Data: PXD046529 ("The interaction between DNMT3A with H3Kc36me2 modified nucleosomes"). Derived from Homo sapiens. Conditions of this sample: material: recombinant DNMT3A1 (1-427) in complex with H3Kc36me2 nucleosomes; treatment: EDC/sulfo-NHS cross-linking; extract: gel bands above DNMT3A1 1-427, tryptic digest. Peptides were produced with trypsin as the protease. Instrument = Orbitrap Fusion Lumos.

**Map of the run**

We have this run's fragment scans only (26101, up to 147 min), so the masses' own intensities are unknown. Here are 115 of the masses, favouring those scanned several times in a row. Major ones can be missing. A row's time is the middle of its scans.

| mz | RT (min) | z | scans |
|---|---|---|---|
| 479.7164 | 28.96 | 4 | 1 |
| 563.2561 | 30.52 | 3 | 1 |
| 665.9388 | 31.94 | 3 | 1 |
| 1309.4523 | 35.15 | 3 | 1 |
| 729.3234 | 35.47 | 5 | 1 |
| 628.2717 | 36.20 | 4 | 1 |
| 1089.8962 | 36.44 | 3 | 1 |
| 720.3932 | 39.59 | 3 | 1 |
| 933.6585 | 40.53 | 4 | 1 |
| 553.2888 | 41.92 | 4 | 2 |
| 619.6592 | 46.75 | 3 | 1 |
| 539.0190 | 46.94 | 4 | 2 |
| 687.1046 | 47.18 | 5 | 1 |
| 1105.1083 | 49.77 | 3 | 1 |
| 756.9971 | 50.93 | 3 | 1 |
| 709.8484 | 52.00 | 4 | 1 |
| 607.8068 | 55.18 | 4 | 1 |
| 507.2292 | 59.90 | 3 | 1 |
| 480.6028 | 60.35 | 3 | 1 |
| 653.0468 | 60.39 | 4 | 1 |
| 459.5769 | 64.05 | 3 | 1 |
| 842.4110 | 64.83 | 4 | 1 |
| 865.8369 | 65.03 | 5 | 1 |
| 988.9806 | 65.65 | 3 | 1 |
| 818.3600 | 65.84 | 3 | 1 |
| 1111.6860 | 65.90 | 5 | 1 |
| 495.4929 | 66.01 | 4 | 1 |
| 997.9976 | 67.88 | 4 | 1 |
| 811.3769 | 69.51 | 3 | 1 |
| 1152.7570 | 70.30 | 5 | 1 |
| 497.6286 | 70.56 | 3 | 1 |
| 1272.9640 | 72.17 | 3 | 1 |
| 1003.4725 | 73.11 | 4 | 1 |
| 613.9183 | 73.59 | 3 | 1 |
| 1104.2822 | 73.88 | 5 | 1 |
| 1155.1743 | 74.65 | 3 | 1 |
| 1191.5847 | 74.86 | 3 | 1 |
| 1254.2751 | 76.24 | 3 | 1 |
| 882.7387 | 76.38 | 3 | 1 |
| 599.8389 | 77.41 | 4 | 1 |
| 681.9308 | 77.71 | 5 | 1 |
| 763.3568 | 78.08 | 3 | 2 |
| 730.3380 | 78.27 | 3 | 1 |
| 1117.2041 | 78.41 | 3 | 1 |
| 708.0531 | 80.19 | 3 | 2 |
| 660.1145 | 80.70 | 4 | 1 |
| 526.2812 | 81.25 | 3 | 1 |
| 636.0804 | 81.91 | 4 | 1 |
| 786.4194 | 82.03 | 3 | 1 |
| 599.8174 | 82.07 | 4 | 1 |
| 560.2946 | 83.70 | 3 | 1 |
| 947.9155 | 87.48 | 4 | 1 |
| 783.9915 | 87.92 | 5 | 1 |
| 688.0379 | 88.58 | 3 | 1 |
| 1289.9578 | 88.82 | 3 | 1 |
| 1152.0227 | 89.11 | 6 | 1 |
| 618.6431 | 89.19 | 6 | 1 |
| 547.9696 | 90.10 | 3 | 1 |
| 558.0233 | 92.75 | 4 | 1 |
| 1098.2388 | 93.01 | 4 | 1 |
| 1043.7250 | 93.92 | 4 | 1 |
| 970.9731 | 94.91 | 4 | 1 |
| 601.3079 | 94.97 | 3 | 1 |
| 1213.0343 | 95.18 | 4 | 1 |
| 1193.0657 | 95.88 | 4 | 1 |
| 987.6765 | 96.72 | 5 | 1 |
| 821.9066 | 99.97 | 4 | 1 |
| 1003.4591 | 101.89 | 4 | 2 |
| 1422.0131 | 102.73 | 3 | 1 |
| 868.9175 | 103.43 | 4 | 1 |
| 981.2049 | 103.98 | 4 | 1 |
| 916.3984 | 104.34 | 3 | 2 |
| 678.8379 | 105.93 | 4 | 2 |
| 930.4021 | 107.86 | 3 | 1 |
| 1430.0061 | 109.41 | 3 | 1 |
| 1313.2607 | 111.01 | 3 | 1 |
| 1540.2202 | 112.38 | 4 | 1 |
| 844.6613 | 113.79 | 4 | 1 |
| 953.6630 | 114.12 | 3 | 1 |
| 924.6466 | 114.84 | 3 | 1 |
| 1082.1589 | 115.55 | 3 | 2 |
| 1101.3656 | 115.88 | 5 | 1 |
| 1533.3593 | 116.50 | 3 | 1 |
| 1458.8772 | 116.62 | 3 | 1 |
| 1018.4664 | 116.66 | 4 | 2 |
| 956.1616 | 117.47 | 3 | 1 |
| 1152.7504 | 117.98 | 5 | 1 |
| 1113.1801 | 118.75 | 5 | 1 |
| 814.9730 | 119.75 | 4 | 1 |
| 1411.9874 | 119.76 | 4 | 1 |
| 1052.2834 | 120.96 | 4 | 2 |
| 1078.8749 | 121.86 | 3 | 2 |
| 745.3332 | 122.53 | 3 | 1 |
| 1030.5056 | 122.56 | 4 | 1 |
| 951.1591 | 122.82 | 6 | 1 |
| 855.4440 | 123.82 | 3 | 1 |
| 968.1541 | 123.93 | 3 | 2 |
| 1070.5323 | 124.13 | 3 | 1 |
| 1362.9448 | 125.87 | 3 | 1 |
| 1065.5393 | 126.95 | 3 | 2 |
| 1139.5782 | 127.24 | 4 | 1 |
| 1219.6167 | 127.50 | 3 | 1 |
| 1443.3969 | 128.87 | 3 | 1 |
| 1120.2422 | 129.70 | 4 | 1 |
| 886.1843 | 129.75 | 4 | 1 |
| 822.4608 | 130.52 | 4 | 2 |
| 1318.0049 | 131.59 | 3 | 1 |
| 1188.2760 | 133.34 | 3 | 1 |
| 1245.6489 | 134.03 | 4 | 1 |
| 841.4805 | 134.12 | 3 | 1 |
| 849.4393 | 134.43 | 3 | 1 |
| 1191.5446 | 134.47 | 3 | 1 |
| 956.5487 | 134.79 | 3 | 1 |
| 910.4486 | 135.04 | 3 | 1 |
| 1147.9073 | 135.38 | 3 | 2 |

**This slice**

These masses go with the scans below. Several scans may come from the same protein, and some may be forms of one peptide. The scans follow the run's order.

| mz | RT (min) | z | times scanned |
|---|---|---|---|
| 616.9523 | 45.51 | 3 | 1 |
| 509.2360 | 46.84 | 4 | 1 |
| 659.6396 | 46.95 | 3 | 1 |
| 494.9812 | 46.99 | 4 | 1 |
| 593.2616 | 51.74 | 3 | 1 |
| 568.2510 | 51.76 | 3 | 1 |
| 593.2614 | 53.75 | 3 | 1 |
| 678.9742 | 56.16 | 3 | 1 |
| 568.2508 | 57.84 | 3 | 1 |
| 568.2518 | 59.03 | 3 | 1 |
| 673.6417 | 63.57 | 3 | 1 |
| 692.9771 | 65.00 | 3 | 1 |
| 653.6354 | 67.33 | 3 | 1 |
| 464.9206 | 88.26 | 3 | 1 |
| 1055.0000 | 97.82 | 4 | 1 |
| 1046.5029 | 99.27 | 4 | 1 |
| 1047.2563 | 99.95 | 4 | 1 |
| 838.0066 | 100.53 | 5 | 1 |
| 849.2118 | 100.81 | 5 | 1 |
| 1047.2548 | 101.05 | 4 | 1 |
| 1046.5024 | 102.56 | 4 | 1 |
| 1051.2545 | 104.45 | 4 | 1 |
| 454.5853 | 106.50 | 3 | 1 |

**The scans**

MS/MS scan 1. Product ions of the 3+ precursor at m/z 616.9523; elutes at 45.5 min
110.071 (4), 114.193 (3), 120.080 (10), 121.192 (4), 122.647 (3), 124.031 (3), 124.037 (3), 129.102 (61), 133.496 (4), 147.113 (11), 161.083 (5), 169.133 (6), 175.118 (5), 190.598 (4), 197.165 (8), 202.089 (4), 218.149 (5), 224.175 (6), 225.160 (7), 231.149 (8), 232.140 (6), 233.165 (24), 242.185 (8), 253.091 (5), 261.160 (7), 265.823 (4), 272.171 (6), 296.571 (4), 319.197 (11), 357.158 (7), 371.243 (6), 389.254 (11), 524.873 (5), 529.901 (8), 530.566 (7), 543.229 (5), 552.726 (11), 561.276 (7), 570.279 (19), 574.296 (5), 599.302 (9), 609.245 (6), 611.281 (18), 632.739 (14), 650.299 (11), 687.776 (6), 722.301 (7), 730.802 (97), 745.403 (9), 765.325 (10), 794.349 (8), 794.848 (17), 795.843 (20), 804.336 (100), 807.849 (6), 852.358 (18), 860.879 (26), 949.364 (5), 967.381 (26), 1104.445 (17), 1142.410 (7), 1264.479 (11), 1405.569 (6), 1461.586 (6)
Putative peptide: KLFPVC(+57.02)HDSDESDTAK
Confidence: 0.99
Protein: DNA (cytosine-5)-methyltransferase 3A (DNMT3A, Q9Y6K1)
Peak annotations: y1 (147.11), y2 (218.15), y3 (319.20), y6 (650.30), y7 (765.33), y8 (852.36), y9 (967.38), y10 (1104.45), y10^2 (552.73), y11 (1264.48), y11^2 (632.74), y13^2 (730.80), y14^2 (804.34), y15^2 (860.88), b2 (242.19), b3 (389.25), b6 (745.40), y1-H2O (129.10), y9-H2O (949.36), b2-H2O (224.18), b2-NH3 (225.16), b3-H2O (371.24), b14-NH3^2 (807.85), prec-NH3^3 (611.28), int. LF-CO (233.17), int. HD (253.09), int. LF (261.16), int. PVC(+57.02) (357.16), int. PVC(+57.02)HD (609.25), imm H (110.07), imm F (120.08)

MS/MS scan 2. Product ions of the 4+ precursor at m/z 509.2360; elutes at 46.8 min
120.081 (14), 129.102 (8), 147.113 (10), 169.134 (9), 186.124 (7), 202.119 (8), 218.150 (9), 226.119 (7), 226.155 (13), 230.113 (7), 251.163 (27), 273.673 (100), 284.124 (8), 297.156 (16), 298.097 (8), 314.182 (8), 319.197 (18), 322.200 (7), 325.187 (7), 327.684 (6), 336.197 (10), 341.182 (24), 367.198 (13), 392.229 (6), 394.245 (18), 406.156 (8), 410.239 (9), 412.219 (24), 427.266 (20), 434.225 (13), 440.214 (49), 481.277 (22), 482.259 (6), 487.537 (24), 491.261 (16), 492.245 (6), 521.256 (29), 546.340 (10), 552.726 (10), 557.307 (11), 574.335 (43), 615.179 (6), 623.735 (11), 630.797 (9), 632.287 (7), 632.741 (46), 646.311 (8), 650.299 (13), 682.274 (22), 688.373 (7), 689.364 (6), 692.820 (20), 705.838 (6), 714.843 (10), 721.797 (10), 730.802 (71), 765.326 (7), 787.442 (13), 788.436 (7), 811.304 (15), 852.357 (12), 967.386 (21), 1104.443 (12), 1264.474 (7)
Putative peptide: AGK(+57.02)LFPVC(+57.02)HDSDESDTAK
Confidence: 0.45
Alternatives: (+57.02)-AGKLFPVC(+57.02)HDSDESDTAK - 0.25; anything else - 0.30
Localization is not certain.
Protein: DNA (cytosine-5)-methyltransferase 3A (DNMT3A, Q9Y6K1), if the peptide is right
Peak annotations (top candidate): y1 (147.11), y2 (218.15), y3 (319.20), y4 (434.23), y5 (521.26), y6 (650.30), y7 (765.33), y8 (852.36), y9 (967.39), y10 (1104.44), y10^2 (552.73), y11 (1264.47), y11^2 (632.74), y12^2 (682.27), y13^2 (730.80), y13^3 (487.54), b3 (314.18), b4 (427.27), b5 (574.34), b6^2 (336.20), b12^2 (692.82), y1-H2O (129.10), y6-H2O (632.29), y11-H2O^2 (623.74), y13-H2O^2 (721.80), b3-NH3 (297.16), b4-NH3 (410.24), b5-NH3 (557.31), b6-NH3^2 (327.68), a5 (546.34), int. C(+57.02)H (298.10), imm F (120.08)

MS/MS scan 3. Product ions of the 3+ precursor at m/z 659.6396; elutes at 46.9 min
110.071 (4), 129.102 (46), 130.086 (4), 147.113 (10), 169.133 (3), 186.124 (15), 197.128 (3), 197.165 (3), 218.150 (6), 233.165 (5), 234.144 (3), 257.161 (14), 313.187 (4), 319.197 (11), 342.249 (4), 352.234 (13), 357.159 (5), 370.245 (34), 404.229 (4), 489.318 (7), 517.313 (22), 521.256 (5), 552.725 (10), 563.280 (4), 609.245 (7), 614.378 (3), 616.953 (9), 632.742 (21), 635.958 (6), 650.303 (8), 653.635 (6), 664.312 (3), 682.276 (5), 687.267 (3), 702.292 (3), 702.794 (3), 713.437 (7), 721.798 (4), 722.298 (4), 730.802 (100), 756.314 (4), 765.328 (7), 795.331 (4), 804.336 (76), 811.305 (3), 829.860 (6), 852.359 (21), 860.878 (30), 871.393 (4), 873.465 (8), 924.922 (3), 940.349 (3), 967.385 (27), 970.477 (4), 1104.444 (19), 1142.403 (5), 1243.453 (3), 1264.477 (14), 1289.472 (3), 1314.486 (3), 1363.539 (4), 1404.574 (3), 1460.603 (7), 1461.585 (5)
Against scan 1, the neutral mass is about 128.06 Da heavier. The peaks in common include scan 1's y9, y10, y10^2, y11, y11^2, y13^2, y14^2 and y15^2. Shifted by that mass: scan 1's b2 to 370.25 (b4 here), b3 to 517.31 (b5 here), b6 to 873.47 (b8 here).
Putative peptide: AGKLFPVC(+57.02)HDSDESDTAK
Confidence: 0.99
Protein: DNA (cytosine-5)-methyltransferase 3A (DNMT3A, Q9Y6K1)
Peak annotations: y1 (147.11), y2 (218.15), y3 (319.20), y5 (521.26), y6 (650.30), y7 (765.33), y8 (852.36), y9 (967.39), y10 (1104.44), y10^2 (552.73), y11 (1264.48), y11^2 (632.74), y12 (1363.54), y12^2 (682.28), y13 (1460.60), y13^2 (730.80), y14^2 (804.34), y15^2 (860.88), y16^2 (924.92), y16^3 (616.95), y17^3 (635.96), b3 (257.16), b4 (370.25), b5 (517.31), b7 (713.44), b8 (873.47), b10^2 (563.28), b12^2 (664.31), b15^2 (829.86), y1-H2O (129.10), y1-NH3 (130.09), y13-H2O^2 (721.80), y14-H2O^2 (795.33), b4-H2O (352.23), a4 (342.25), a5 (489.32), prec-H2O^3 (653.64), int. PV-CO (169.13), int. GK (186.12), int. PV (197.13), int. PVC(+57.02) (357.16), int. PVC(+57.02)HD (609.25), imm H (110.07), y13-H2O^2 13C (722.30)

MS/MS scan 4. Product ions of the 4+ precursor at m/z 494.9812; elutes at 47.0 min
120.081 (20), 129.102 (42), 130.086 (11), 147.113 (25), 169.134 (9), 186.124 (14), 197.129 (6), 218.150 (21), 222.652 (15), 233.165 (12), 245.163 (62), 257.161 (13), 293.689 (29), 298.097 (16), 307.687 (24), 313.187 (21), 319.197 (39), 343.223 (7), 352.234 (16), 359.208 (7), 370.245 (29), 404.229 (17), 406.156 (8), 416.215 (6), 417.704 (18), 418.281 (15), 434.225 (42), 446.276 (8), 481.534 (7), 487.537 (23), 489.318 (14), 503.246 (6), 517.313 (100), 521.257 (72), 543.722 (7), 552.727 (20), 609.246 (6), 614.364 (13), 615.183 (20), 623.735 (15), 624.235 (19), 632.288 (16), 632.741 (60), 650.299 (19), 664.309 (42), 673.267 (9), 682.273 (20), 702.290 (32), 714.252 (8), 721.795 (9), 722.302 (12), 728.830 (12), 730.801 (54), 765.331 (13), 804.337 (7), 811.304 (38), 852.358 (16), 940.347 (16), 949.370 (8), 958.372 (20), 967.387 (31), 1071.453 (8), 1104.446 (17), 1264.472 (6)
Same neutral mass as scan 3, in a different charge state and at about the same time. Shared peaks include scan 3's y9, y10, y10^2, y11, y11^2, y12^2, y13^2 and y14^2.
Putative peptide: AGKLFPVC(+57.02)HDSDESDTAK
Confidence: 0.99
Protein: DNA (cytosine-5)-methyltransferase 3A (DNMT3A, Q9Y6K1)
Peak annotations: y1 (147.11), y2 (218.15), y3 (319.20), y4 (434.23), y5 (521.26), y6 (650.30), y7 (765.33), y8 (852.36), y9 (967.39), y10 (1104.45), y10^2 (552.73), y11 (1264.47), y11^2 (632.74), y12^2 (682.27), y13^2 (730.80), y13^3 (487.54), y14^2 (804.34), b3 (257.16), b4 (370.25), b5 (517.31), b6 (614.36), b6^2 (307.69), b12^2 (664.31), b13^2 (728.83), y1-H2O (129.10), y1-NH3 (130.09), y4-H2O (416.22), y5-H2O (503.25), y6-H2O (632.29), y9-H2O (949.37), y10-H2O^2 (543.72), y11-H2O^2 (623.74), y12-H2O^2 (673.27), y13-H2O^2 (721.80), b3-H2O^2 (120.08), b4-H2O (352.23), a5 (489.32), int. PV-CO (169.13), int. GK (186.12), int. PV (197.13), int. C(+57.02)H (298.10), int. GKLF (446.28), int. PVC(+57.02)HD (609.25), y11-H2O^2 13C (624.24), y13-H2O^2 13C (722.30)

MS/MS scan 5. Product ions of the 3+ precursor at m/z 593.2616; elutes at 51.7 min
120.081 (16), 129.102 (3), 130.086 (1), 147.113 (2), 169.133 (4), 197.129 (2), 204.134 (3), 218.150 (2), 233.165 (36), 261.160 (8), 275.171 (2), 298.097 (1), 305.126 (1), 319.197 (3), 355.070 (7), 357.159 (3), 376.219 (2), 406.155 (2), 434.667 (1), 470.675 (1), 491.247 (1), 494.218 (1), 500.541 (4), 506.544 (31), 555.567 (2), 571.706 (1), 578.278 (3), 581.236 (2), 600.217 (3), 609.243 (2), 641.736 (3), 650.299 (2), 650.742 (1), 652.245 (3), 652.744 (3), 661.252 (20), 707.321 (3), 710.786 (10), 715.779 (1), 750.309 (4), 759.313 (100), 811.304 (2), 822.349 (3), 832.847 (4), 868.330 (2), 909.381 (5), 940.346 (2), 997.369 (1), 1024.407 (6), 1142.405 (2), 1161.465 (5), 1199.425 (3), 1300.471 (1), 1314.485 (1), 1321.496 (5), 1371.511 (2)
Compared with scan 1, the neutral mass is about 71.07 Da lighter. The peaks in common include that scan's y1, y2 and y3.
Putative peptide: LFPVC(+57.02)HDSDESD(+57.02)TAK
Confidence: 0.70
Alternatives: anything else - 0.30
Protein: DNA (cytosine-5)-methyltransferase 3A (DNMT3A, Q9Y6K1), if the peptide is right
Peak annotations: y1 (147.11), y2 (218.15), y3 (319.20), y4 (491.25), y5 (578.28), y6 (707.32), y7 (822.35), y8 (909.38), y9 (1024.41), y10 (1161.47), y10^2 (581.24), y11 (1321.50), y11^2 (661.25), y12^2 (710.79), y13^2 (759.31), y13^3 (506.54), y14^2 (832.85), y14^3 (555.57), b2 (261.16), y1-H2O (129.10), y1-NH3 (130.09), y11-H2O^2 (652.25), y11-NH3^2 (652.74), y13-H2O^2 (750.31), a2 (233.17), int. PV-CO (169.13), int. PV (197.13), int. C(+57.02)H (298.10), int. PVC(+57.02) (357.16), int. PVC(+57.02)H (494.22), int. PVC(+57.02)HD (609.24), imm F (120.08)

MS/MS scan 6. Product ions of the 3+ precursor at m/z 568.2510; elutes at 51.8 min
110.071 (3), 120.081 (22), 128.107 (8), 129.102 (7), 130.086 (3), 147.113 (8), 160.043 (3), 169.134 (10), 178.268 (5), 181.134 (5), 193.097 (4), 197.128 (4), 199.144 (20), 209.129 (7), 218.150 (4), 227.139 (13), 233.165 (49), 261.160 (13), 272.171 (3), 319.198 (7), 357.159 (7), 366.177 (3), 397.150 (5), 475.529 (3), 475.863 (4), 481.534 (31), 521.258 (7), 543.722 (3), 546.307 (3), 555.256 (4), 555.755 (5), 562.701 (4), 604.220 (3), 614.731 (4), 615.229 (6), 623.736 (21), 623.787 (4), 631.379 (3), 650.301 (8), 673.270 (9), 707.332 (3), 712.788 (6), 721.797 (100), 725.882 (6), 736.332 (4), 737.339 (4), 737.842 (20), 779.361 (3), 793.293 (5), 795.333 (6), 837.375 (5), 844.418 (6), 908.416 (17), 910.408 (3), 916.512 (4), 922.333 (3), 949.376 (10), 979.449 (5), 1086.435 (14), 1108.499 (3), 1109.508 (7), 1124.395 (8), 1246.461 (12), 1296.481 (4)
Putative peptide: LFPVC(+57.02)HD(-18.01)SDESDTAK
Confidence: 0.30
Alternatives: LFPVC(+57.02)HDSD(-18.01)ESDTAK - 0.30; LFPVC(+57.02)HDS(-18.01)DESDTAK - 0.25
Localization is not certain.
Protein: DNA (cytosine-5)-methyltransferase 3A (DNMT3A, Q9Y6K1)
Peak annotations (top candidate): y1 (147.11), y2 (218.15), y3 (319.20), y5 (521.26), y6 (650.30), y9 (949.38), y10 (1086.44), y10^2 (543.72), y11 (1246.46), y11^2 (623.74), y12^2 (673.27), y13^2 (721.80), y13^3 (481.53), y14^2 (795.33), b2 (261.16), y1-H2O (129.10), y1-NH3 (130.09), y11-H2O^2 (614.73), y11-NH3^2 (615.23), y13-H2O^2 (712.79), a2 (233.17), int. PV-CO (169.13), int. PV (197.13), int. PVC(+57.02) (357.16), imm H (110.07), imm F (120.08)

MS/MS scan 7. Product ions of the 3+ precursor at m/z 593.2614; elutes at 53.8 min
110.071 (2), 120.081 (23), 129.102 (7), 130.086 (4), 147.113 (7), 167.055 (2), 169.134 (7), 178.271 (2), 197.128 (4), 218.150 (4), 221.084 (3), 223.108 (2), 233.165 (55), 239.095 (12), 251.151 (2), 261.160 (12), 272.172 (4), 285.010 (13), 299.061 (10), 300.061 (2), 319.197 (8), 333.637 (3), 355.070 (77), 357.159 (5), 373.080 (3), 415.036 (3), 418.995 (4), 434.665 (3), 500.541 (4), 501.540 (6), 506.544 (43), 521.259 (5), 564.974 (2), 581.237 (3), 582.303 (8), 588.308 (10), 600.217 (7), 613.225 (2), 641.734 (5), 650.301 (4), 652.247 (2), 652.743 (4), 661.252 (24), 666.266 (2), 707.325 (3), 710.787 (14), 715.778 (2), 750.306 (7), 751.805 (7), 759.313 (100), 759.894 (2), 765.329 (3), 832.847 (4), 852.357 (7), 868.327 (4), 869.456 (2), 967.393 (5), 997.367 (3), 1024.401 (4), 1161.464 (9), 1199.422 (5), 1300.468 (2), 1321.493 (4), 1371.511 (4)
Putative peptide: LFPVC(+57.02)HD(+57.02)SDESDTAK
Confidence: 0.40
Alternatives: LFPVC(+57.02)H(+57.02)DSDESDTAK - 0.35; anything else - 0.25
Localization is not certain.
Protein: DNA (cytosine-5)-methyltransferase 3A (DNMT3A, Q9Y6K1), if the peptide is right
Peak annotations (top candidate): y1 (147.11), y2 (218.15), y3 (319.20), y5 (521.26), y6 (650.30), y7 (765.33), y8 (852.36), y9 (1024.40), y10 (1161.46), y10^2 (581.24), y11 (1321.49), y11^2 (661.25), y12^2 (710.79), y13^2 (759.31), y13^3 (506.54), y14^2 (832.85), b2 (261.16), y1-H2O (129.10), y1-NH3 (130.09), y11-H2O^2 (652.25), y11-NH3^2 (652.74), y13-H2O^2 (750.31), a2 (233.17), int. PV-CO (169.13), int. PV (197.13), int. PVC(+57.02) (357.16), int. PVC(+57.02)HD(+57.02) (666.27), imm H (110.07), imm F (120.08)

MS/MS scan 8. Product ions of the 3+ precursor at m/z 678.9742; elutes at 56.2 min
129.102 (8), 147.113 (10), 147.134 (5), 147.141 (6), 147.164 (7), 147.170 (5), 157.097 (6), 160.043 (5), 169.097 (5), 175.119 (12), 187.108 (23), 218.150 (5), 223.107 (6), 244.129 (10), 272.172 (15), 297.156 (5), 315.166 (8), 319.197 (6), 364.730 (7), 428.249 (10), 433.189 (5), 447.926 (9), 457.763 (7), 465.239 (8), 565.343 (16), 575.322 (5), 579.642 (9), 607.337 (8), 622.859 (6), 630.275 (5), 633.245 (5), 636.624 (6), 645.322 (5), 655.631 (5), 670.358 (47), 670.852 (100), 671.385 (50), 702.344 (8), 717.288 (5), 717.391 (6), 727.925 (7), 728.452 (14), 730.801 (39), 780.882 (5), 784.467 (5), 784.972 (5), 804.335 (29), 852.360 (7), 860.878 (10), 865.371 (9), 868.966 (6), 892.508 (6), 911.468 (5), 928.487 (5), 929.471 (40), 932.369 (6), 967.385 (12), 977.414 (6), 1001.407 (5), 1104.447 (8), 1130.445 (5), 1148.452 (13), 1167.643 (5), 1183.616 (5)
Against scan 3, this peptide measures about 58.00 Da heavier. Recurring here: scan 3's y2, y3, y8, y9, y10, y13^2, y14^2 and y15^2. Shifted by that mass: scan 3's b3 to 315.17, b4 to 428.25, b5 to 575.32.
Putative peptide: AGK(+58.01)LFPVC(+57.02)HDSDESDTAK
Confidence: 0.70
Alternatives: anything else - 0.30
Protein: DNA (cytosine-5)-methyltransferase 3A (DNMT3A, Q9Y6K1), if the peptide is right
Peak annotations: y1 (147.11), y2 (218.15), y3 (319.20), y8 (852.36), y9 (967.39), y10 (1104.45), y13^2 (730.80), y14^2 (804.34), y15^2 (860.88), b3 (315.17), b4 (428.25), b5 (575.32), y1-H2O (129.10), b3-H2O (297.16)

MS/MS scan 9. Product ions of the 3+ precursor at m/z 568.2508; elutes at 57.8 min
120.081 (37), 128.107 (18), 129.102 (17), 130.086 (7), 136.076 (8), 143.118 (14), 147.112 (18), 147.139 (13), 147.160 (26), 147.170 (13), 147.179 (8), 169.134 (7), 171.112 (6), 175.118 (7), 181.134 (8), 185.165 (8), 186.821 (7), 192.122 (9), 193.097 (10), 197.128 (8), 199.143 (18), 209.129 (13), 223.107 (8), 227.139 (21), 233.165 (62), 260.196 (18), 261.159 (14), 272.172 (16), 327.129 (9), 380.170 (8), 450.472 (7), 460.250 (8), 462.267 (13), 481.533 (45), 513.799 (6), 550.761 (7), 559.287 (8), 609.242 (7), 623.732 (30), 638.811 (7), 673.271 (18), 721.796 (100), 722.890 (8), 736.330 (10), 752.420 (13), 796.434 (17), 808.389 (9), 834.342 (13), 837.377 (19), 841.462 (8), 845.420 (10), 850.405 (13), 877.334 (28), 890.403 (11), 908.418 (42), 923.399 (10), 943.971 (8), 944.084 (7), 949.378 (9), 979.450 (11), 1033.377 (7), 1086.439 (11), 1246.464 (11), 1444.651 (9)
Putative peptide: LFPVC(+57.02)HDSDE(-18.01)SDTAK
Confidence: 0.20
Alternatives: LFPVC(+57.02)HDSD(-18.01)ESDTAK - 0.15; LFPVC(+57.02)HDSDESD(-18.01)TAK - 0.15; LFPVC(+57.02)HDS(-18.01)DESDTAK - 0.15; anything else - 0.35
Localization is not certain.
Protein: DNA (cytosine-5)-methyltransferase 3A (DNMT3A, Q9Y6K1), if the peptide is right
Peak annotations (top candidate): y1 (147.11), y8 (834.34), y9 (949.38), y10 (1086.44), y11 (1246.46), y11^2 (623.73), y12^2 (673.27), y13^2 (721.80), y13^3 (481.53), b2 (261.16), y1-H2O (129.10), y1-NH3 (130.09), a2 (233.17), int. PVC(+57.02)HD (609.24), imm F (120.08)

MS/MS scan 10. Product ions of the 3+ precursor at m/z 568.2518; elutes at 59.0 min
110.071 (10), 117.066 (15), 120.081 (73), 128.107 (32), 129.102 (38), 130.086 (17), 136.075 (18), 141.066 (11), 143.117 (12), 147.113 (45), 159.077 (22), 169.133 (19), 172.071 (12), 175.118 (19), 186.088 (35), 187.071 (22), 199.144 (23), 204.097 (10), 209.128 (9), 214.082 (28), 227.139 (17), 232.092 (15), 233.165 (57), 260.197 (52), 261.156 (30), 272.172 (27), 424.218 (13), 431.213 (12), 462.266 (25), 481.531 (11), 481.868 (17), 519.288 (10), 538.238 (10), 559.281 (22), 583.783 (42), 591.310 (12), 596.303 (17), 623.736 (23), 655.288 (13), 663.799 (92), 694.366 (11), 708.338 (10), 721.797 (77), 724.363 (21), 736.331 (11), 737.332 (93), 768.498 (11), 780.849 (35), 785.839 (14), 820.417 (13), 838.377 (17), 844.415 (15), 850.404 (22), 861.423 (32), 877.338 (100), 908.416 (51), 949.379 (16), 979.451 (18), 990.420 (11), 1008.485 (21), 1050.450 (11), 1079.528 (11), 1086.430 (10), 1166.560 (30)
Putative peptide: LFPVC(+57.02)HDSDE(-18.01)SDTAK
Confidence: 0.05
Alternatives: LFPVC(+57.02)HDSD(-18.01)ESDTAK - 0.05; LFPVC(+57.02)HD(-18.01)SDESDTAK - 0.05; LFPVC(+57.02)HDSDESD(-18.01)TAK - 0.05; anything else - 0.80
Localization is not certain.
Protein: DNA (cytosine-5)-methyltransferase 3A (DNMT3A, Q9Y6K1), if the peptide is right
Peak annotations (top candidate): y1 (147.11), y9 (949.38), y10 (1086.43), y11^2 (623.74), y13^2 (721.80), y13^3 (481.53), b2 (261.16), y1-H2O (129.10), y1-NH3 (130.09), a2 (233.17), imm H (110.07), imm F (120.08), y13^3 13C (481.87)

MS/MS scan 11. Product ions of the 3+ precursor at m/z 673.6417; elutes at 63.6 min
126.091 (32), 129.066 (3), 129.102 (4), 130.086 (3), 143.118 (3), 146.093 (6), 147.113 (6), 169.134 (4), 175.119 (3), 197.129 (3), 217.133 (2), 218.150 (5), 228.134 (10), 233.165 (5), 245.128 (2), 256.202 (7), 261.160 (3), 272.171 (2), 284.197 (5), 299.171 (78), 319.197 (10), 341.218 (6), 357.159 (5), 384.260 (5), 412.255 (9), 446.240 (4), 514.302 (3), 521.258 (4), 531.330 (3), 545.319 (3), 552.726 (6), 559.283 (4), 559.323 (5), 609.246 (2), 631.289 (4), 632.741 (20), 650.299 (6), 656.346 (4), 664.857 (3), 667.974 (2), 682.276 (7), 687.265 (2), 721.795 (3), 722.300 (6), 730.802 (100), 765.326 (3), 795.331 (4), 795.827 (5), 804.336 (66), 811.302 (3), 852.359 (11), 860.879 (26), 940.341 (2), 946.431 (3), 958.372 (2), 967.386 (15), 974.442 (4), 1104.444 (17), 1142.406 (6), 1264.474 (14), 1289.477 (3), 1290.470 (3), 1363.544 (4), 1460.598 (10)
Against scan 3, the neutral mass is about 42.01 Da heavier. The peaks in common include scan 3's y11, y11^2, y12, y12^2, y13, y13^2, y14^2 and y15^2. Shifted by that mass: that scan's b3 to 299.17, b4 to 412.26, b5 to 559.32.
Putative peptide: AGK(+42.01)LFPVC(+57.02)HDSDESDTAK
Confidence: 0.90
Protein: DNA (cytosine-5)-methyltransferase 3A (DNMT3A, Q9Y6K1)
Peak annotations: y1 (147.11), y2 (218.15), y3 (319.20), y5 (521.26), y6 (650.30), y7 (765.33), y8 (852.36), y9 (967.39), y10 (1104.44), y10^2 (552.73), y11 (1264.47), y11^2 (632.74), y12 (1363.54), y12^2 (682.28), y13 (1460.60), y13^2 (730.80), y14^2 (804.34), y15^2 (860.88), y17^2 (974.44), b2 (129.07), b3 (299.17), b4 (412.26), b5 (559.32), y1-H2O (129.10), y1-NH3 (130.09), y13-H2O^2 (721.80), y14-H2O^2 (795.33), y14-NH3^2 (795.83), a4 (384.26), a5 (531.33), int. PV-CO (169.13), int. PV (197.13), int. FP-CO (217.13), int. GK(+42.01) (228.13), int. LF-CO (233.17), int. FP (245.13), int. K(+42.01)L-CO (256.20), int. LF (261.16), int. K(+42.01)L (284.20), int. GK(+42.01)L (341.22), int. PVC(+57.02) (357.16), int. PVC(+57.02)HD (609.25), imm K(ac)-NH3 (126.09), imm K(ac) (143.12)

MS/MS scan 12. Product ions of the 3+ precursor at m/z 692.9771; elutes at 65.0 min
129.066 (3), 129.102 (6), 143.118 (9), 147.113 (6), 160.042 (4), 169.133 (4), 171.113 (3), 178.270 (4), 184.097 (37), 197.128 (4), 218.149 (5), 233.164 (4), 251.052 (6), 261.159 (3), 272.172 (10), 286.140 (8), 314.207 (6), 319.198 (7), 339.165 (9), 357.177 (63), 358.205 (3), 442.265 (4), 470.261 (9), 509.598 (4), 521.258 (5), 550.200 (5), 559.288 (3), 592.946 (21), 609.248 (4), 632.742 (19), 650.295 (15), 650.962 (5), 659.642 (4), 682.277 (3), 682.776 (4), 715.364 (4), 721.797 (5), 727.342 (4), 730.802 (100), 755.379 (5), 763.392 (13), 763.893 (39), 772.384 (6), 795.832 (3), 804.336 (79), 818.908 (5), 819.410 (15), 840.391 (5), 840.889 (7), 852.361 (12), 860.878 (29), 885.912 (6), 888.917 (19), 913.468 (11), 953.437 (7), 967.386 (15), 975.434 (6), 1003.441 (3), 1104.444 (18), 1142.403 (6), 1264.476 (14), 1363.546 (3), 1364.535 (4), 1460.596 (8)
Against scan 3, the neutral mass is about 100.01 Da heavier. The peaks in common include scan 3's y11, y11^2, y12, y12^2, y13, y13^2, y14^2 and y15^2. Shifted by that mass: that scan's b3 to 357.18, b4 to 470.26.
Putative peptide: AGK(+100.02)LFPVC(+57.02)HDSDESDTAK
Confidence: 0.90
Protein: DNA (cytosine-5)-methyltransferase 3A (DNMT3A, Q9Y6K1)
Peak annotations: y1 (147.11), y2 (218.15), y3 (319.20), y5 (521.26), y6 (650.30), y8 (852.36), y9 (967.39), y10 (1104.44), y11 (1264.48), y11^2 (632.74), y12 (1363.55), y12^2 (682.28), y13 (1460.60), y13^2 (730.80), y14^2 (804.34), y15^2 (860.88), y17^2 (1003.44), b2 (129.07), b3 (357.18), b4 (470.26), y1-H2O (129.10), y13-H2O^2 (721.80), b3-H2O (339.17), a4 (442.27), int. PV-CO (169.13), int. PV (197.13), int. LF-CO (233.16), int. LF (261.16), int. GK(+100.02) (286.14), int. PVC(+57.02)HD (609.25), y12^2 13C (682.78)

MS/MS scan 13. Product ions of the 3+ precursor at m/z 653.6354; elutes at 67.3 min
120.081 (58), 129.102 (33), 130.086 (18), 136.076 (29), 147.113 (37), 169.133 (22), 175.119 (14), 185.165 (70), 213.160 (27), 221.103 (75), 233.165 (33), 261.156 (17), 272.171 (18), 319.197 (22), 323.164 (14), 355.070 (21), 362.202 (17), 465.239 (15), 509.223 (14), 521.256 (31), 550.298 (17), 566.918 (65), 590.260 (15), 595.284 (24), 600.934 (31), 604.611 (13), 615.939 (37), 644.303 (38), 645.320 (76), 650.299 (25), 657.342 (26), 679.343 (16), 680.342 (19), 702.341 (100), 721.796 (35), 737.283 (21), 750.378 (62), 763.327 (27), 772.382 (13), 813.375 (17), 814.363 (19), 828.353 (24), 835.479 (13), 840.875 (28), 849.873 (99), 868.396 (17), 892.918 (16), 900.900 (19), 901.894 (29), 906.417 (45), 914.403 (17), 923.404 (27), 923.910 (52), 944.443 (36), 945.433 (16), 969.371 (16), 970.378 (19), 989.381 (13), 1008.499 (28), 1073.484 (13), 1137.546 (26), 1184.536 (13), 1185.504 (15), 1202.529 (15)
Putative peptide: AGKLFPVC(+57.02)HDSD(-18.01)ESDTAK
Confidence: 0.15
Alternatives: AGKLFPVC(+57.02)HD(-18.01)SDESDTAK - 0.15; AGKLFPVC(+57.02)HDS(-18.01)DESDTAK - 0.10; anything else - 0.60
Localization is not certain.
Protein: DNA (cytosine-5)-methyltransferase 3A (DNMT3A, Q9Y6K1), if the peptide is right
Peak annotations (top candidate): y1 (147.11), y3 (319.20), y5 (521.26), y6 (650.30), y13^2 (721.80), y1-H2O (129.10), y1-NH3 (130.09), b3-H2O^2 (120.08)

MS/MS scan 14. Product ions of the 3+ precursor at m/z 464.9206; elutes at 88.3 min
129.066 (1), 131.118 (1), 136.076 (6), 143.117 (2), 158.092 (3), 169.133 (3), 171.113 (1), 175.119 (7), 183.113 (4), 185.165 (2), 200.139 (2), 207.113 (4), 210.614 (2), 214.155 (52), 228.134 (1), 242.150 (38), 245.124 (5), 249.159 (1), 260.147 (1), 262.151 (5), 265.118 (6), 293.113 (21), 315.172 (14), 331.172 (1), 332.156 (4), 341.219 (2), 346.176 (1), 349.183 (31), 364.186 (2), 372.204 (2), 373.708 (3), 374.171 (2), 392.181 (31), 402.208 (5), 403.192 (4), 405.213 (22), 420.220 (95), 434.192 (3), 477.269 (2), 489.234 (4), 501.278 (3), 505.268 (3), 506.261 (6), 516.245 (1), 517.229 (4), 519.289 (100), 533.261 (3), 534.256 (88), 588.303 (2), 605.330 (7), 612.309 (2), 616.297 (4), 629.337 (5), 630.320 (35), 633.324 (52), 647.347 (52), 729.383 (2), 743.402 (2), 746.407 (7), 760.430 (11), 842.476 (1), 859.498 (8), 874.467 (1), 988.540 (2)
Putative peptide: (+57.02)-AIYEVLQVASSR
Confidence: 0.85
Alternatives: anything else - 0.15
Protein: DNA (cytosine-5)-methyltransferase 3A (DNMT3A, Q9Y6K1)
Peak annotations: y1 (175.12), y2 (262.15), y3 (349.18), y4 (420.22), y4^2 (210.61), y5 (519.29), y5^2 (260.15), y6 (647.35), y7 (760.43), y8 (859.50), y9 (988.54), b1 (129.07), b2 (242.15), b3 (405.21), b4 (534.26), b5 (633.32), b6 (746.41), b7 (874.47), y1-NH3 (158.09), y2-NH3 (245.12), y3-H2O (331.17), y3-NH3 (332.16), y4-H2O (402.21), y4-NH3 (403.19), y5-H2O (501.28), y6-H2O (629.34), y6-NH3 (630.32), y6-H2O^2 (315.17), y7-NH3 (743.40), y7-NH3^2 (372.20), y8-NH3 (842.48), b4-H2O (516.25), a2 (214.16), a4 (506.26), a5 (605.33), int. VA-CO (143.12), int. VA (171.11), int. QV-CO (200.14), int. QV (228.13), int. YE-CO (265.12), int. YE (293.11), int. VLQ (341.22), int. YEV-H2O (374.17), int. YEV (392.18), int. IYEV (505.27), imm Y (136.08)

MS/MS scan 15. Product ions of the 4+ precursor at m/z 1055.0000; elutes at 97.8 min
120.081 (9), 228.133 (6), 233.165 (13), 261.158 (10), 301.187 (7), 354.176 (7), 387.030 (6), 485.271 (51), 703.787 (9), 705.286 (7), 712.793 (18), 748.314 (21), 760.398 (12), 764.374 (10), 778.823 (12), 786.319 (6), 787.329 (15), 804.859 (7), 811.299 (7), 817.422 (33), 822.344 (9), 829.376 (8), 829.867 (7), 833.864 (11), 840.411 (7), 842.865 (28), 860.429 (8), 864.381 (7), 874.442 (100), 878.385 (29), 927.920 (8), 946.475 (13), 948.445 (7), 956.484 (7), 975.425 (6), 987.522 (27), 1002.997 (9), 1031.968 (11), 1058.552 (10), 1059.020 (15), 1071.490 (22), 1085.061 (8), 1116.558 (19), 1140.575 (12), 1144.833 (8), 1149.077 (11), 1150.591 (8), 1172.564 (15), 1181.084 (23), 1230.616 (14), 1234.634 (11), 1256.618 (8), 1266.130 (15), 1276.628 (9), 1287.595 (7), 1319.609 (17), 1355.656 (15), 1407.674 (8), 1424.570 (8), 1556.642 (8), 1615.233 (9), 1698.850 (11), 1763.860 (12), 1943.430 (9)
Putative peptide: LFPVC(+57.02)HDSDESDTAKAVEVQNKPMIEW(+31.99)ALGGFQPSGPK
Confidence: 0.40
Alternatives: anything else - 0.60
Protein: DNA (cytosine-5)-methyltransferase 3A (DNMT3A, Q9Y6K1), if the peptide is right
Peak annotations: y3 (301.19), y5 (485.27), y7 (760.40), y8 (817.42), y9 (874.44), y10 (987.52), y11 (1058.55), y12 (1276.63), y19^2 (1059.02), y36^3 (1319.61), b2 (261.16), b14-H2O (1556.64), b14-H2O^2 (778.82), b15-H2O^2 (842.87), b16-H2O^2 (878.39), b17-H2O^2 (927.92), a2 (233.17), int. VQ (228.13), imm F (120.08)

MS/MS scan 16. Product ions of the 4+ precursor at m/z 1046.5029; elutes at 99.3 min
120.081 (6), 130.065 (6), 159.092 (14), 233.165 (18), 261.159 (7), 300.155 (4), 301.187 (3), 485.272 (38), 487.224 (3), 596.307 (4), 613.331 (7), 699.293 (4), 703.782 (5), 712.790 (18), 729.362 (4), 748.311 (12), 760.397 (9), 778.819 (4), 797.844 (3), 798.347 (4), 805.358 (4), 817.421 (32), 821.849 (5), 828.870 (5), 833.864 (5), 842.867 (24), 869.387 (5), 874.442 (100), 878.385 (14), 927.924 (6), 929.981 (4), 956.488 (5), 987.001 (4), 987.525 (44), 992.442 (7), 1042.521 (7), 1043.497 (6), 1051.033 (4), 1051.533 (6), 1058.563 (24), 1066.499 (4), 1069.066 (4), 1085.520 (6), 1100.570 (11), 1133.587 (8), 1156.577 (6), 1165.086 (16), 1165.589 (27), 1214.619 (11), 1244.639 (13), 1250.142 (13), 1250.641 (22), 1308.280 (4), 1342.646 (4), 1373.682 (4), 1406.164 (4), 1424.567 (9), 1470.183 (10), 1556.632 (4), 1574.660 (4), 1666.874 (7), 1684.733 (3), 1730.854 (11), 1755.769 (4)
Putative peptide: LFPVC(+57.02)HDSDE(-18.01)SDTAKAVEVQNKPM(+15.99)IEWALGGFQPSGPK
Confidence: 0.15
Alternatives: LFPVC(+57.02)HDSD(-18.01)ESDTAKAVEVQNKPM(+15.99)IEWALGGFQPSGPK - 0.15; LFPVC(+57.02)HDSDESD(-18.01)TAKAVEVQNKPM(+15.99)IEWALGGFQPSGPK - 0.15; LFPVC(+57.02)HDS(-18.01)DESDTAKAVEVQNKPM(+15.99)IEWALGGFQPSGPK - 0.15; anything else - 0.40
Localization is not certain.
Protein: DNA (cytosine-5)-methyltransferase 3A (DNMT3A, Q9Y6K1), if the peptide is right
Peak annotations (top candidate): y3 (301.19), y5 (485.27), y6 (613.33), y7 (760.40), y8 (817.42), y9 (874.44), y10 (987.53), y11 (1058.56), y12 (1244.64), y13 (1373.68), y16 (1730.85), y17^2 (929.98), y18^2 (987.00), y19^2 (1051.03), y20^2 (1100.57), y21^2 (1165.09), y22^2 (1214.62), y23^2 (1250.14), y36^3 (1308.28), b2 (261.16), b14 (1556.63), b14^2 (778.82), b15 (1684.73), b15^2 (842.87), b16 (1755.77), b16^2 (878.39), b17^2 (927.92), b18^2 (992.44), b26^2 (1470.18), y6-NH3 (596.31), y19-NH3^2 (1042.52), y21-NH3^2 (1156.58), b15-H2O^2 (833.86), a2 (233.17), int. AVE (300.16), int. PM(+15.99)IE (487.22), imm F (120.08), imm W (159.09), y19^2 13C (1051.53), y21^2 13C (1165.59), y23^2 13C (1250.64)

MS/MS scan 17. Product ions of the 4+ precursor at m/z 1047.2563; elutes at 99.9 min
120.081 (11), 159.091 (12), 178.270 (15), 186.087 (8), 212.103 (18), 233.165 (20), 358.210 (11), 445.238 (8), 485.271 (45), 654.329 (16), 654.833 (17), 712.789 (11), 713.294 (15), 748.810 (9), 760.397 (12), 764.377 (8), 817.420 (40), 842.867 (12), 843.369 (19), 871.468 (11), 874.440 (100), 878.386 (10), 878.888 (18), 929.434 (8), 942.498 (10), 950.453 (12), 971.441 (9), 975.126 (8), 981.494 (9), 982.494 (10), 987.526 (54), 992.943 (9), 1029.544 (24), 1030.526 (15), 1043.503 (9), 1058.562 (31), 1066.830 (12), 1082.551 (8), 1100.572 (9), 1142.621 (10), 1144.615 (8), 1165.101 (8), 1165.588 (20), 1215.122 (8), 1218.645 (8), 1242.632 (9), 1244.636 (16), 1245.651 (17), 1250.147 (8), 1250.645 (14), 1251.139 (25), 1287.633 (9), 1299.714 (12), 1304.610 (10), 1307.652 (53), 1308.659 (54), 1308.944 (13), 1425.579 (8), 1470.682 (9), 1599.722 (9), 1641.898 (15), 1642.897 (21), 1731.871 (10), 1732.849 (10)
Putative peptide: LFPVC(+57.02)HDSDESDTAKAVEVQNKPMIEWALGGFQPSGPK with an M+1 precursor
Confidence: 0.35
Alternatives: LFPVC(+57.02)HDSDESDTAKAVEVQN(+0.98)KPMIEWALGGFQPSGPK - 0.20; anything else - 0.45
A deamidated peptide is hard to tell from a heavier isotope of the unmodified one.
Protein: DNA (cytosine-5)-methyltransferase 3A (DNMT3A, Q9Y6K1), if the peptide is right
Peak annotations (top candidate): y5 (485.27), y7 (760.40), y8 (817.42), y9 (874.44), y10 (987.53), y11 (1058.56), y12 (1244.64), y36^3 (1308.94), b3 (358.21), b28^3 (1066.83), b15-H2O^2 (842.87), b15-NH3^2 (843.37), b16-H2O^2 (878.39), b16-NH3^2 (878.89), b18-NH3^2 (992.94), a2 (233.17), imm F (120.08), imm W (159.09)

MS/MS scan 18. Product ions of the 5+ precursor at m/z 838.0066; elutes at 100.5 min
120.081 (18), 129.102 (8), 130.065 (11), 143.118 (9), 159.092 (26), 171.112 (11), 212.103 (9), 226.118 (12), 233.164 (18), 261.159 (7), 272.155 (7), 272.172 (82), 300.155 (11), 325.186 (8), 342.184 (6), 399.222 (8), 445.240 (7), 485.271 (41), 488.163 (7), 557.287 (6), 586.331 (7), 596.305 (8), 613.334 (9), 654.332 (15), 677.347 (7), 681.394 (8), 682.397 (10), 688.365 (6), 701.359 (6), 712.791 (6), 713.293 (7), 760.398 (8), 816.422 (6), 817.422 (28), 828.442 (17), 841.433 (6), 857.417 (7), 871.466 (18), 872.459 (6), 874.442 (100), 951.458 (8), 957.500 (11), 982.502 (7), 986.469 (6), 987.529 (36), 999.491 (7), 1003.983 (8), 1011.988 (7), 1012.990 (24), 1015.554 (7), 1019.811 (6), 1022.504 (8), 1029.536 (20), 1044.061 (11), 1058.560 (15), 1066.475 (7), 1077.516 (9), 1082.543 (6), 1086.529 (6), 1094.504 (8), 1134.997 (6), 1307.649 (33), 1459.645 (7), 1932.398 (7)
Putative peptide: LFPVC(+57.02)HDSDESDTAKAVEVQNKPMIEWALGGFQPSGPK with an M+1 precursor
Confidence: 0.50
Alternatives: LFPVC(+57.02)HDSDESDTAKAVEVQN(+0.98)KPMIEWALGGFQPSGPK - 0.05; anything else - 0.45
A deamidated peptide is hard to tell from a heavier isotope of the unmodified one.
Protein: DNA (cytosine-5)-methyltransferase 3A (DNMT3A, Q9Y6K1), if the peptide is right
Peak annotations (top candidate): y5 (485.27), y6 (613.33), y7 (760.40), y8 (817.42), y9 (874.44), y10 (987.53), y11 (1058.56), y23^3 (828.44), b2 (261.16), y1-H2O (129.10), y6-NH3 (596.31), y9-NH3 (857.42), a2 (233.16), int. AVE (300.16), int. PMI (342.18), int. AVEV (399.22), imm F (120.08), imm W (159.09)

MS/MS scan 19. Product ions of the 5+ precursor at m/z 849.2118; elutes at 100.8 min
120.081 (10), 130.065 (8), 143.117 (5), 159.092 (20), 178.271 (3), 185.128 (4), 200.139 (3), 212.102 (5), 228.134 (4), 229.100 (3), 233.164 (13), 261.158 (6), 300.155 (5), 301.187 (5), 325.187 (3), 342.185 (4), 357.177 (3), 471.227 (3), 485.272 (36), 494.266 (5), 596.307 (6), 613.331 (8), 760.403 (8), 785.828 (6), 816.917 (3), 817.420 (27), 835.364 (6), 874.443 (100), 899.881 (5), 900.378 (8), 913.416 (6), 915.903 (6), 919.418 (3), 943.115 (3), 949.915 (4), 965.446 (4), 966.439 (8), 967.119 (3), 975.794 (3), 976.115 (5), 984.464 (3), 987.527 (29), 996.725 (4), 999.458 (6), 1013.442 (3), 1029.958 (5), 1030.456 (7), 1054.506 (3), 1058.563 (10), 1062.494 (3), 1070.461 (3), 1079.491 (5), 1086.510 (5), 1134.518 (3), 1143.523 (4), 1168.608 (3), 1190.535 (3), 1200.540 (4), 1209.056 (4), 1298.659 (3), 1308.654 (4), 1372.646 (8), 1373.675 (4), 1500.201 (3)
Putative peptide: LFPVC(+57.02)H(+57.02)DSDESDTAKAVEVQNKPMIEWALGGFQPSGPK
Confidence: 0.10
Alternatives: LFPVC(+57.02)HD(+57.02)SDESDTAKAVEVQNKPMIEWALGGFQPSGPK - 0.10; LFPVC(+57.02)HDSDESDTAK(+57.02)AVEVQNKPMIEWALGGFQPSGPK - 0.10; anything else - 0.70
Localization is not certain.
Protein: DNA (cytosine-5)-methyltransferase 3A (DNMT3A, Q9Y6K1), if the peptide is right
Peak annotations (top candidate): y3 (301.19), y5 (485.27), y6 (613.33), y7 (760.40), y8 (817.42), y9 (874.44), y10 (987.53), y10^2 (494.27), y11 (1058.56), y13 (1373.68), b2 (261.16), b16^2 (915.90), b18^2 (1029.96), b19^2 (1079.49), b20^2 (1143.52), b21^2 (1200.54), b24^3 (919.42), y6-NH3 (596.31), b20-H2O^2 (1134.52), a2 (233.16), int. AL (185.13), int. AK (200.14), int. VQ (228.13), int. PM (229.10), int. AVE (300.16), int. PMI (342.19), int. EVQ (357.18), int. PMIE (471.23), imm F (120.08), imm W (159.09), b18^2 13C (1030.46)

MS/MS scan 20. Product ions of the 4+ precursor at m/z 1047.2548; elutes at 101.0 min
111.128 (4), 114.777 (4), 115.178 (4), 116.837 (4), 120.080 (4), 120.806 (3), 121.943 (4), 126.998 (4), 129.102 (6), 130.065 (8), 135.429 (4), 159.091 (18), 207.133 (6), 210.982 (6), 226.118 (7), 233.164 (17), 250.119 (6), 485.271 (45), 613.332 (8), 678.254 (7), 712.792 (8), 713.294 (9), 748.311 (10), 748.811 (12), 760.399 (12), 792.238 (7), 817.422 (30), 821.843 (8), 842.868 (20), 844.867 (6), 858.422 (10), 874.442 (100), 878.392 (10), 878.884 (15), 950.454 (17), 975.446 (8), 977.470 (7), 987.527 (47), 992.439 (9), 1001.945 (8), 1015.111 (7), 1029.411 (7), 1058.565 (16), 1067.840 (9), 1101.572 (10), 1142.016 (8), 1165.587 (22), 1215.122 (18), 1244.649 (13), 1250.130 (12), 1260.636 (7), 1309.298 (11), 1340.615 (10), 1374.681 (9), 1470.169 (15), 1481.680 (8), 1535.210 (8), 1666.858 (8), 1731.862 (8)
Putative peptide: LFPVC(+57.02)HDSDESDTAKAVEVQN(+0.98)KPMIEWALGGFQPSGPK
Confidence: 0.35
Alternatives: LFPVC(+57.02)HDSDESDTAKAVEVQNKPMIEWALGGFQPSGPK with an M+1 precursor - 0.15; LFPVC(+57.02)HDSDESDTAKAVEVQ(+0.98)NKPMIEWALGGFQPSGPK - 0.10; anything else - 0.40
A deamidated peptide is hard to tell from a heavier isotope of the unmodified one.
Protein: DNA (cytosine-5)-methyltransferase 3A (DNMT3A, Q9Y6K1), if the peptide is right
Peak annotations (top candidate): y5 (485.27), y6 (613.33), y7 (760.40), y8 (817.42), y9 (874.44), y10 (987.53), y11 (1058.57), y12 (1244.65), y36^3 (1309.30), y1-H2O (129.10), b15-H2O^2 (842.87), b16-H2O^2 (878.39), b16-NH3^2 (878.88), b18-H2O^2 (992.44), a2 (233.16), int. QP (226.12), imm F (120.08), imm W (159.09)

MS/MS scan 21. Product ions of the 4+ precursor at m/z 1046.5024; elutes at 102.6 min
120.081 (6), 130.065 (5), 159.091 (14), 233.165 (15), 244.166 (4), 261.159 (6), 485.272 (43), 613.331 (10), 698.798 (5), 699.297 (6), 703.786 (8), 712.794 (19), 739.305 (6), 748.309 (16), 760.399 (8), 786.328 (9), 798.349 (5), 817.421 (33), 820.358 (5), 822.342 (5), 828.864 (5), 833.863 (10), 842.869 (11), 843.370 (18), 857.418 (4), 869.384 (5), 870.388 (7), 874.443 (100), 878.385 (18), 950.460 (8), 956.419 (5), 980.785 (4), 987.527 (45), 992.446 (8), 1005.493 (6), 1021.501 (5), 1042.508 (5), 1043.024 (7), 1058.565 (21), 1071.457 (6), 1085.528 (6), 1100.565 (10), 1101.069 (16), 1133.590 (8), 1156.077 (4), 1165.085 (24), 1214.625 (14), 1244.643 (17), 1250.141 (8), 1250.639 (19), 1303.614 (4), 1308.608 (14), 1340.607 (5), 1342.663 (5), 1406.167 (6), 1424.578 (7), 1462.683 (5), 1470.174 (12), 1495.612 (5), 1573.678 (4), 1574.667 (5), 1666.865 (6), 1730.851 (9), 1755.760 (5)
Putative peptide: LFPVC(+57.02)HDSDE(-18.01)SDTAKAVEVQNKPM(+15.99)IEWALGGFQPSGPK
Confidence: 0.10
Alternatives: LFPVC(+57.02)HDSDESD(-18.01)TAKAVEVQNKPM(+15.99)IEWALGGFQPSGPK - 0.10; LFPVC(+57.02)HDSDES(-18.01)DTAKAVEVQNKPM(+15.99)IEWALGGFQPSGPK - 0.10; LFPVC(+57.02)HDSDESDT(-18.01)AKAVEVQNKPM(+15.99)IEWALGGFQPSGPK - 0.05; anything else - 0.65
Localization is not certain.
Protein: DNA (cytosine-5)-methyltransferase 3A (DNMT3A, Q9Y6K1), if the peptide is right
Peak annotations (top candidate): y2 (244.17), y5 (485.27), y6 (613.33), y7 (760.40), y8 (817.42), y9 (874.44), y10 (987.53), y11 (1058.57), y12 (1244.64), y16 (1730.85), y20^2 (1100.57), y21^2 (1165.09), y22^2 (1214.63), y23^2 (1250.14), b2 (261.16), b9 (1071.46), b15^2 (842.87), b16 (1755.76), b16^2 (878.39), b18^2 (992.45), b26^2 (1470.17), y9-NH3 (857.42), y16-CH4SO (1666.87), y21-H2O^2 (1156.08), b15-H2O^2 (833.86), b24-NH3^2 (1340.61), a2 (233.17), imm F (120.08), imm W (159.09), b15^2 13C (843.37), y20^2 13C (1101.07), y23^2 13C (1250.64)

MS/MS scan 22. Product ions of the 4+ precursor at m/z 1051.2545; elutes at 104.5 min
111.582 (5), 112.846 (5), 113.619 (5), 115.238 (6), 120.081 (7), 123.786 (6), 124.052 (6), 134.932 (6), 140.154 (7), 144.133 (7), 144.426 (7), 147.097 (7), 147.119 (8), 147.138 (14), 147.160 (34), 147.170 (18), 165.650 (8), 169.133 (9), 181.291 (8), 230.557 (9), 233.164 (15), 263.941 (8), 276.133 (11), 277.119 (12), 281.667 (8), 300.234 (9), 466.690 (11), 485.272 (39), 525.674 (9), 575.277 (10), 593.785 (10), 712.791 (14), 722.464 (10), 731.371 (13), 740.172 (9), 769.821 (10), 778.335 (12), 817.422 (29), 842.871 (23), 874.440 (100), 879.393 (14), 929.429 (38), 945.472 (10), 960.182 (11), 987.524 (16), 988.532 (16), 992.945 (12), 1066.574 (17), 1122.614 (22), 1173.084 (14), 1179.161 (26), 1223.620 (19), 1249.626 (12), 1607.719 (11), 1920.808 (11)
Putative peptide: LFPVC(+57.02)HDSDESDTAKAVEVQNKPM(+15.99)IEWALGGFQPSGPK with an M+1 precursor
Confidence: 0.40
Alternatives: LFPVC(+57.02)HDSDESDTAKAVEVQN(+0.98)KPM(+15.99)IEWALGGFQPSGPK - 0.10; anything else - 0.50
A deamidated peptide is hard to tell from a heavier isotope of the unmodified one.
Protein: DNA (cytosine-5)-methyltransferase 3A (DNMT3A, Q9Y6K1), if the peptide is right
Peak annotations (top candidate): y5 (485.27), y8 (817.42), y9 (874.44), y10 (987.52), b28^2 (1607.72), b15-H2O^2 (842.87), b18-NH3^2 (992.95), a2 (233.16), imm F (120.08), y10 13C (988.53)

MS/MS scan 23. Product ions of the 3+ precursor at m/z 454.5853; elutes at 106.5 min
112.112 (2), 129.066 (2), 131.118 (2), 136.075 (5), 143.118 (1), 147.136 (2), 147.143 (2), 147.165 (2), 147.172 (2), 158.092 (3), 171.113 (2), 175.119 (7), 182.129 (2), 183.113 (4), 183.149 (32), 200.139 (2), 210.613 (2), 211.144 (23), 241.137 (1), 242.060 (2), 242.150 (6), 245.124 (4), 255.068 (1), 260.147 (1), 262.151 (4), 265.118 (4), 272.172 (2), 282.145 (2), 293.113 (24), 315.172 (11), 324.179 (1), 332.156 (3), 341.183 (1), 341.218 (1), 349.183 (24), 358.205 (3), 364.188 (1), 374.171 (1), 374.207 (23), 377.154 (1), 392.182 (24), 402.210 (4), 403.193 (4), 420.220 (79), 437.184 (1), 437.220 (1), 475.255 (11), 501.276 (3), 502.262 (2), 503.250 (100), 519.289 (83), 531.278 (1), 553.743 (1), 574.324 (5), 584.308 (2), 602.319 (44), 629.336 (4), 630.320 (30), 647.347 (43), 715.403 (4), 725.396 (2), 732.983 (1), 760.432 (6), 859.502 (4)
Relative to scan 14, the neutral mass is about 31.01 Da lighter. The peaks in common include that scan's y3, y4, y4^2, y5, y5^2, y6, y7 and y8. Moved by the same mass: that scan's b2 to 211.14, b3 to 374.21, b4 to 503.25, b5 to 602.32, b6 to 715.40.
Putative peptide: (+26.02)-AIYEVLQVASSR
Confidence: 0.90
Protein: DNA (cytosine-5)-methyltransferase 3A (DNMT3A, Q9Y6K1)
Peak annotations: y1 (175.12), y2 (262.15), y3 (349.18), y4 (420.22), y4^2 (210.61), y5 (519.29), y5^2 (260.15), y6 (647.35), y6^2 (324.18), y7 (760.43), y8 (859.50), b2 (211.14), b3 (374.21), b4 (503.25), b5 (602.32), b6 (715.40), y1-NH3 (158.09), y2-NH3 (245.12), y3-NH3 (332.16), y4-H2O (402.21), y4-NH3 (403.19), y5-H2O (501.28), y5-NH3 (502.26), y6-H2O (629.34), y6-NH3 (630.32), y6-H2O^2 (315.17), b5-H2O (584.31), a2 (183.15), a4 (475.26), a5 (574.32), int. VA-CO (143.12), int. VA (171.11), int. LQ (242.15), int. YE-CO (265.12), int. YE (293.11), int. VLQ (341.22), int. YEV-H2O (374.17), int. YEV (392.18), imm Y (136.08)

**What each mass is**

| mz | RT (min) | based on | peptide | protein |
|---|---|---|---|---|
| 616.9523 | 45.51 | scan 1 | KLFPVC(+57.02)HDSDESDTAK | DNMT3A |
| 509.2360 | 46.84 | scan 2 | AGK(+57.02)LFPVC(+57.02)HDSDESDTAK (only a guess) | DNMT3A, if the peptide is right |
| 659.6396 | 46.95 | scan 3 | AGKLFPVC(+57.02)HDSDESDTAK | DNMT3A |
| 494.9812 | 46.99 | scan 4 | AGKLFPVC(+57.02)HDSDESDTAK | DNMT3A |
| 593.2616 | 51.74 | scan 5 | LFPVC(+57.02)HDSDESD(+57.02)TAK (uncertain) | DNMT3A, if the peptide is right |
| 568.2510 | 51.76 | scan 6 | LFPVC(+57.02)HD(-18.01)SDESDTAK (site uncertain) | DNMT3A |
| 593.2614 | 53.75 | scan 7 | LFPVC(+57.02)HD(+57.02)SDESDTAK (only a guess) | DNMT3A, if the peptide is right |
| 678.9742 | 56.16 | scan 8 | AGK(+58.01)LFPVC(+57.02)HDSDESDTAK (uncertain) | DNMT3A, if the peptide is right |
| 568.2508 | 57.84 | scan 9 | LFPVC(+57.02)HDSDE(-18.01)SDTAK (only a guess) | DNMT3A, if the peptide is right |
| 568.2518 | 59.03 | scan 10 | LFPVC(+57.02)HDSDE(-18.01)SDTAK (only a guess) | DNMT3A, if the peptide is right |
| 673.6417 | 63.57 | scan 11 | AGK(+42.01)LFPVC(+57.02)HDSDESDTAK | DNMT3A |
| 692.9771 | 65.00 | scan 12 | AGK(+100.02)LFPVC(+57.02)HDSDESDTAK | DNMT3A |
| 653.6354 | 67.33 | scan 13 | AGKLFPVC(+57.02)HDSD(-18.01)ESDTAK (only a guess) | DNMT3A, if the peptide is right |
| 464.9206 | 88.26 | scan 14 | (+57.02)-AIYEVLQVASSR | DNMT3A |
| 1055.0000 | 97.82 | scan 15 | LFPVC(+57.02)HDSDESDTAKAVEVQNKPMIEW(+31.99)ALGGFQPSGPK (only a guess) | DNMT3A, if the peptide is right |
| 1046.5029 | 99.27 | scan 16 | LFPVC(+57.02)HDSDE(-18.01)SDTAKAVEVQNKPM(+15.99)IEWALGGFQPSGPK (only a guess) | DNMT3A, if the peptide is right |
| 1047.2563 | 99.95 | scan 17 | LFPVC(+57.02)HDSDESDTAKAVEVQNKPMIEWALGGFQPSGPK with an M+1 precursor (only a guess) | DNMT3A, if the peptide is right |
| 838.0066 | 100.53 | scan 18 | LFPVC(+57.02)HDSDESDTAKAVEVQNKPMIEWALGGFQPSGPK with an M+1 precursor (uncertain) | DNMT3A, if the peptide is right |
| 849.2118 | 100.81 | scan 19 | LFPVC(+57.02)H(+57.02)DSDESDTAKAVEVQNKPMIEWALGGFQPSGPK (only a guess) | DNMT3A, if the peptide is right |
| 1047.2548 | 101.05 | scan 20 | LFPVC(+57.02)HDSDESDTAKAVEVQN(+0.98)KPMIEWALGGFQPSGPK (only a guess) | DNMT3A, if the peptide is right |
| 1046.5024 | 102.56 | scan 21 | LFPVC(+57.02)HDSDE(-18.01)SDTAKAVEVQNKPM(+15.99)IEWALGGFQPSGPK (only a guess) | DNMT3A, if the peptide is right |
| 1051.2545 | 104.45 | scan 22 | LFPVC(+57.02)HDSDESDTAKAVEVQNKPM(+15.99)IEWALGGFQPSGPK with an M+1 precursor (only a guess) | DNMT3A, if the peptide is right |
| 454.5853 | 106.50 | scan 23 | (+26.02)-AIYEVLQVASSR | DNMT3A |

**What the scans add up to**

- Scans 1, 3, 4, 6, 11, 12, 14 and 23: 4 peptides of DNA (cytosine-5)-methyltransferase 3A (DNMT3A, Q9Y6K1). These scans cover residues 368-397 of its 912 residues. Scans 2, 5, 7, 8, 9, 10, 13, 15, 16, 17, 18, 19, 20, 21 and 22 may belong here too.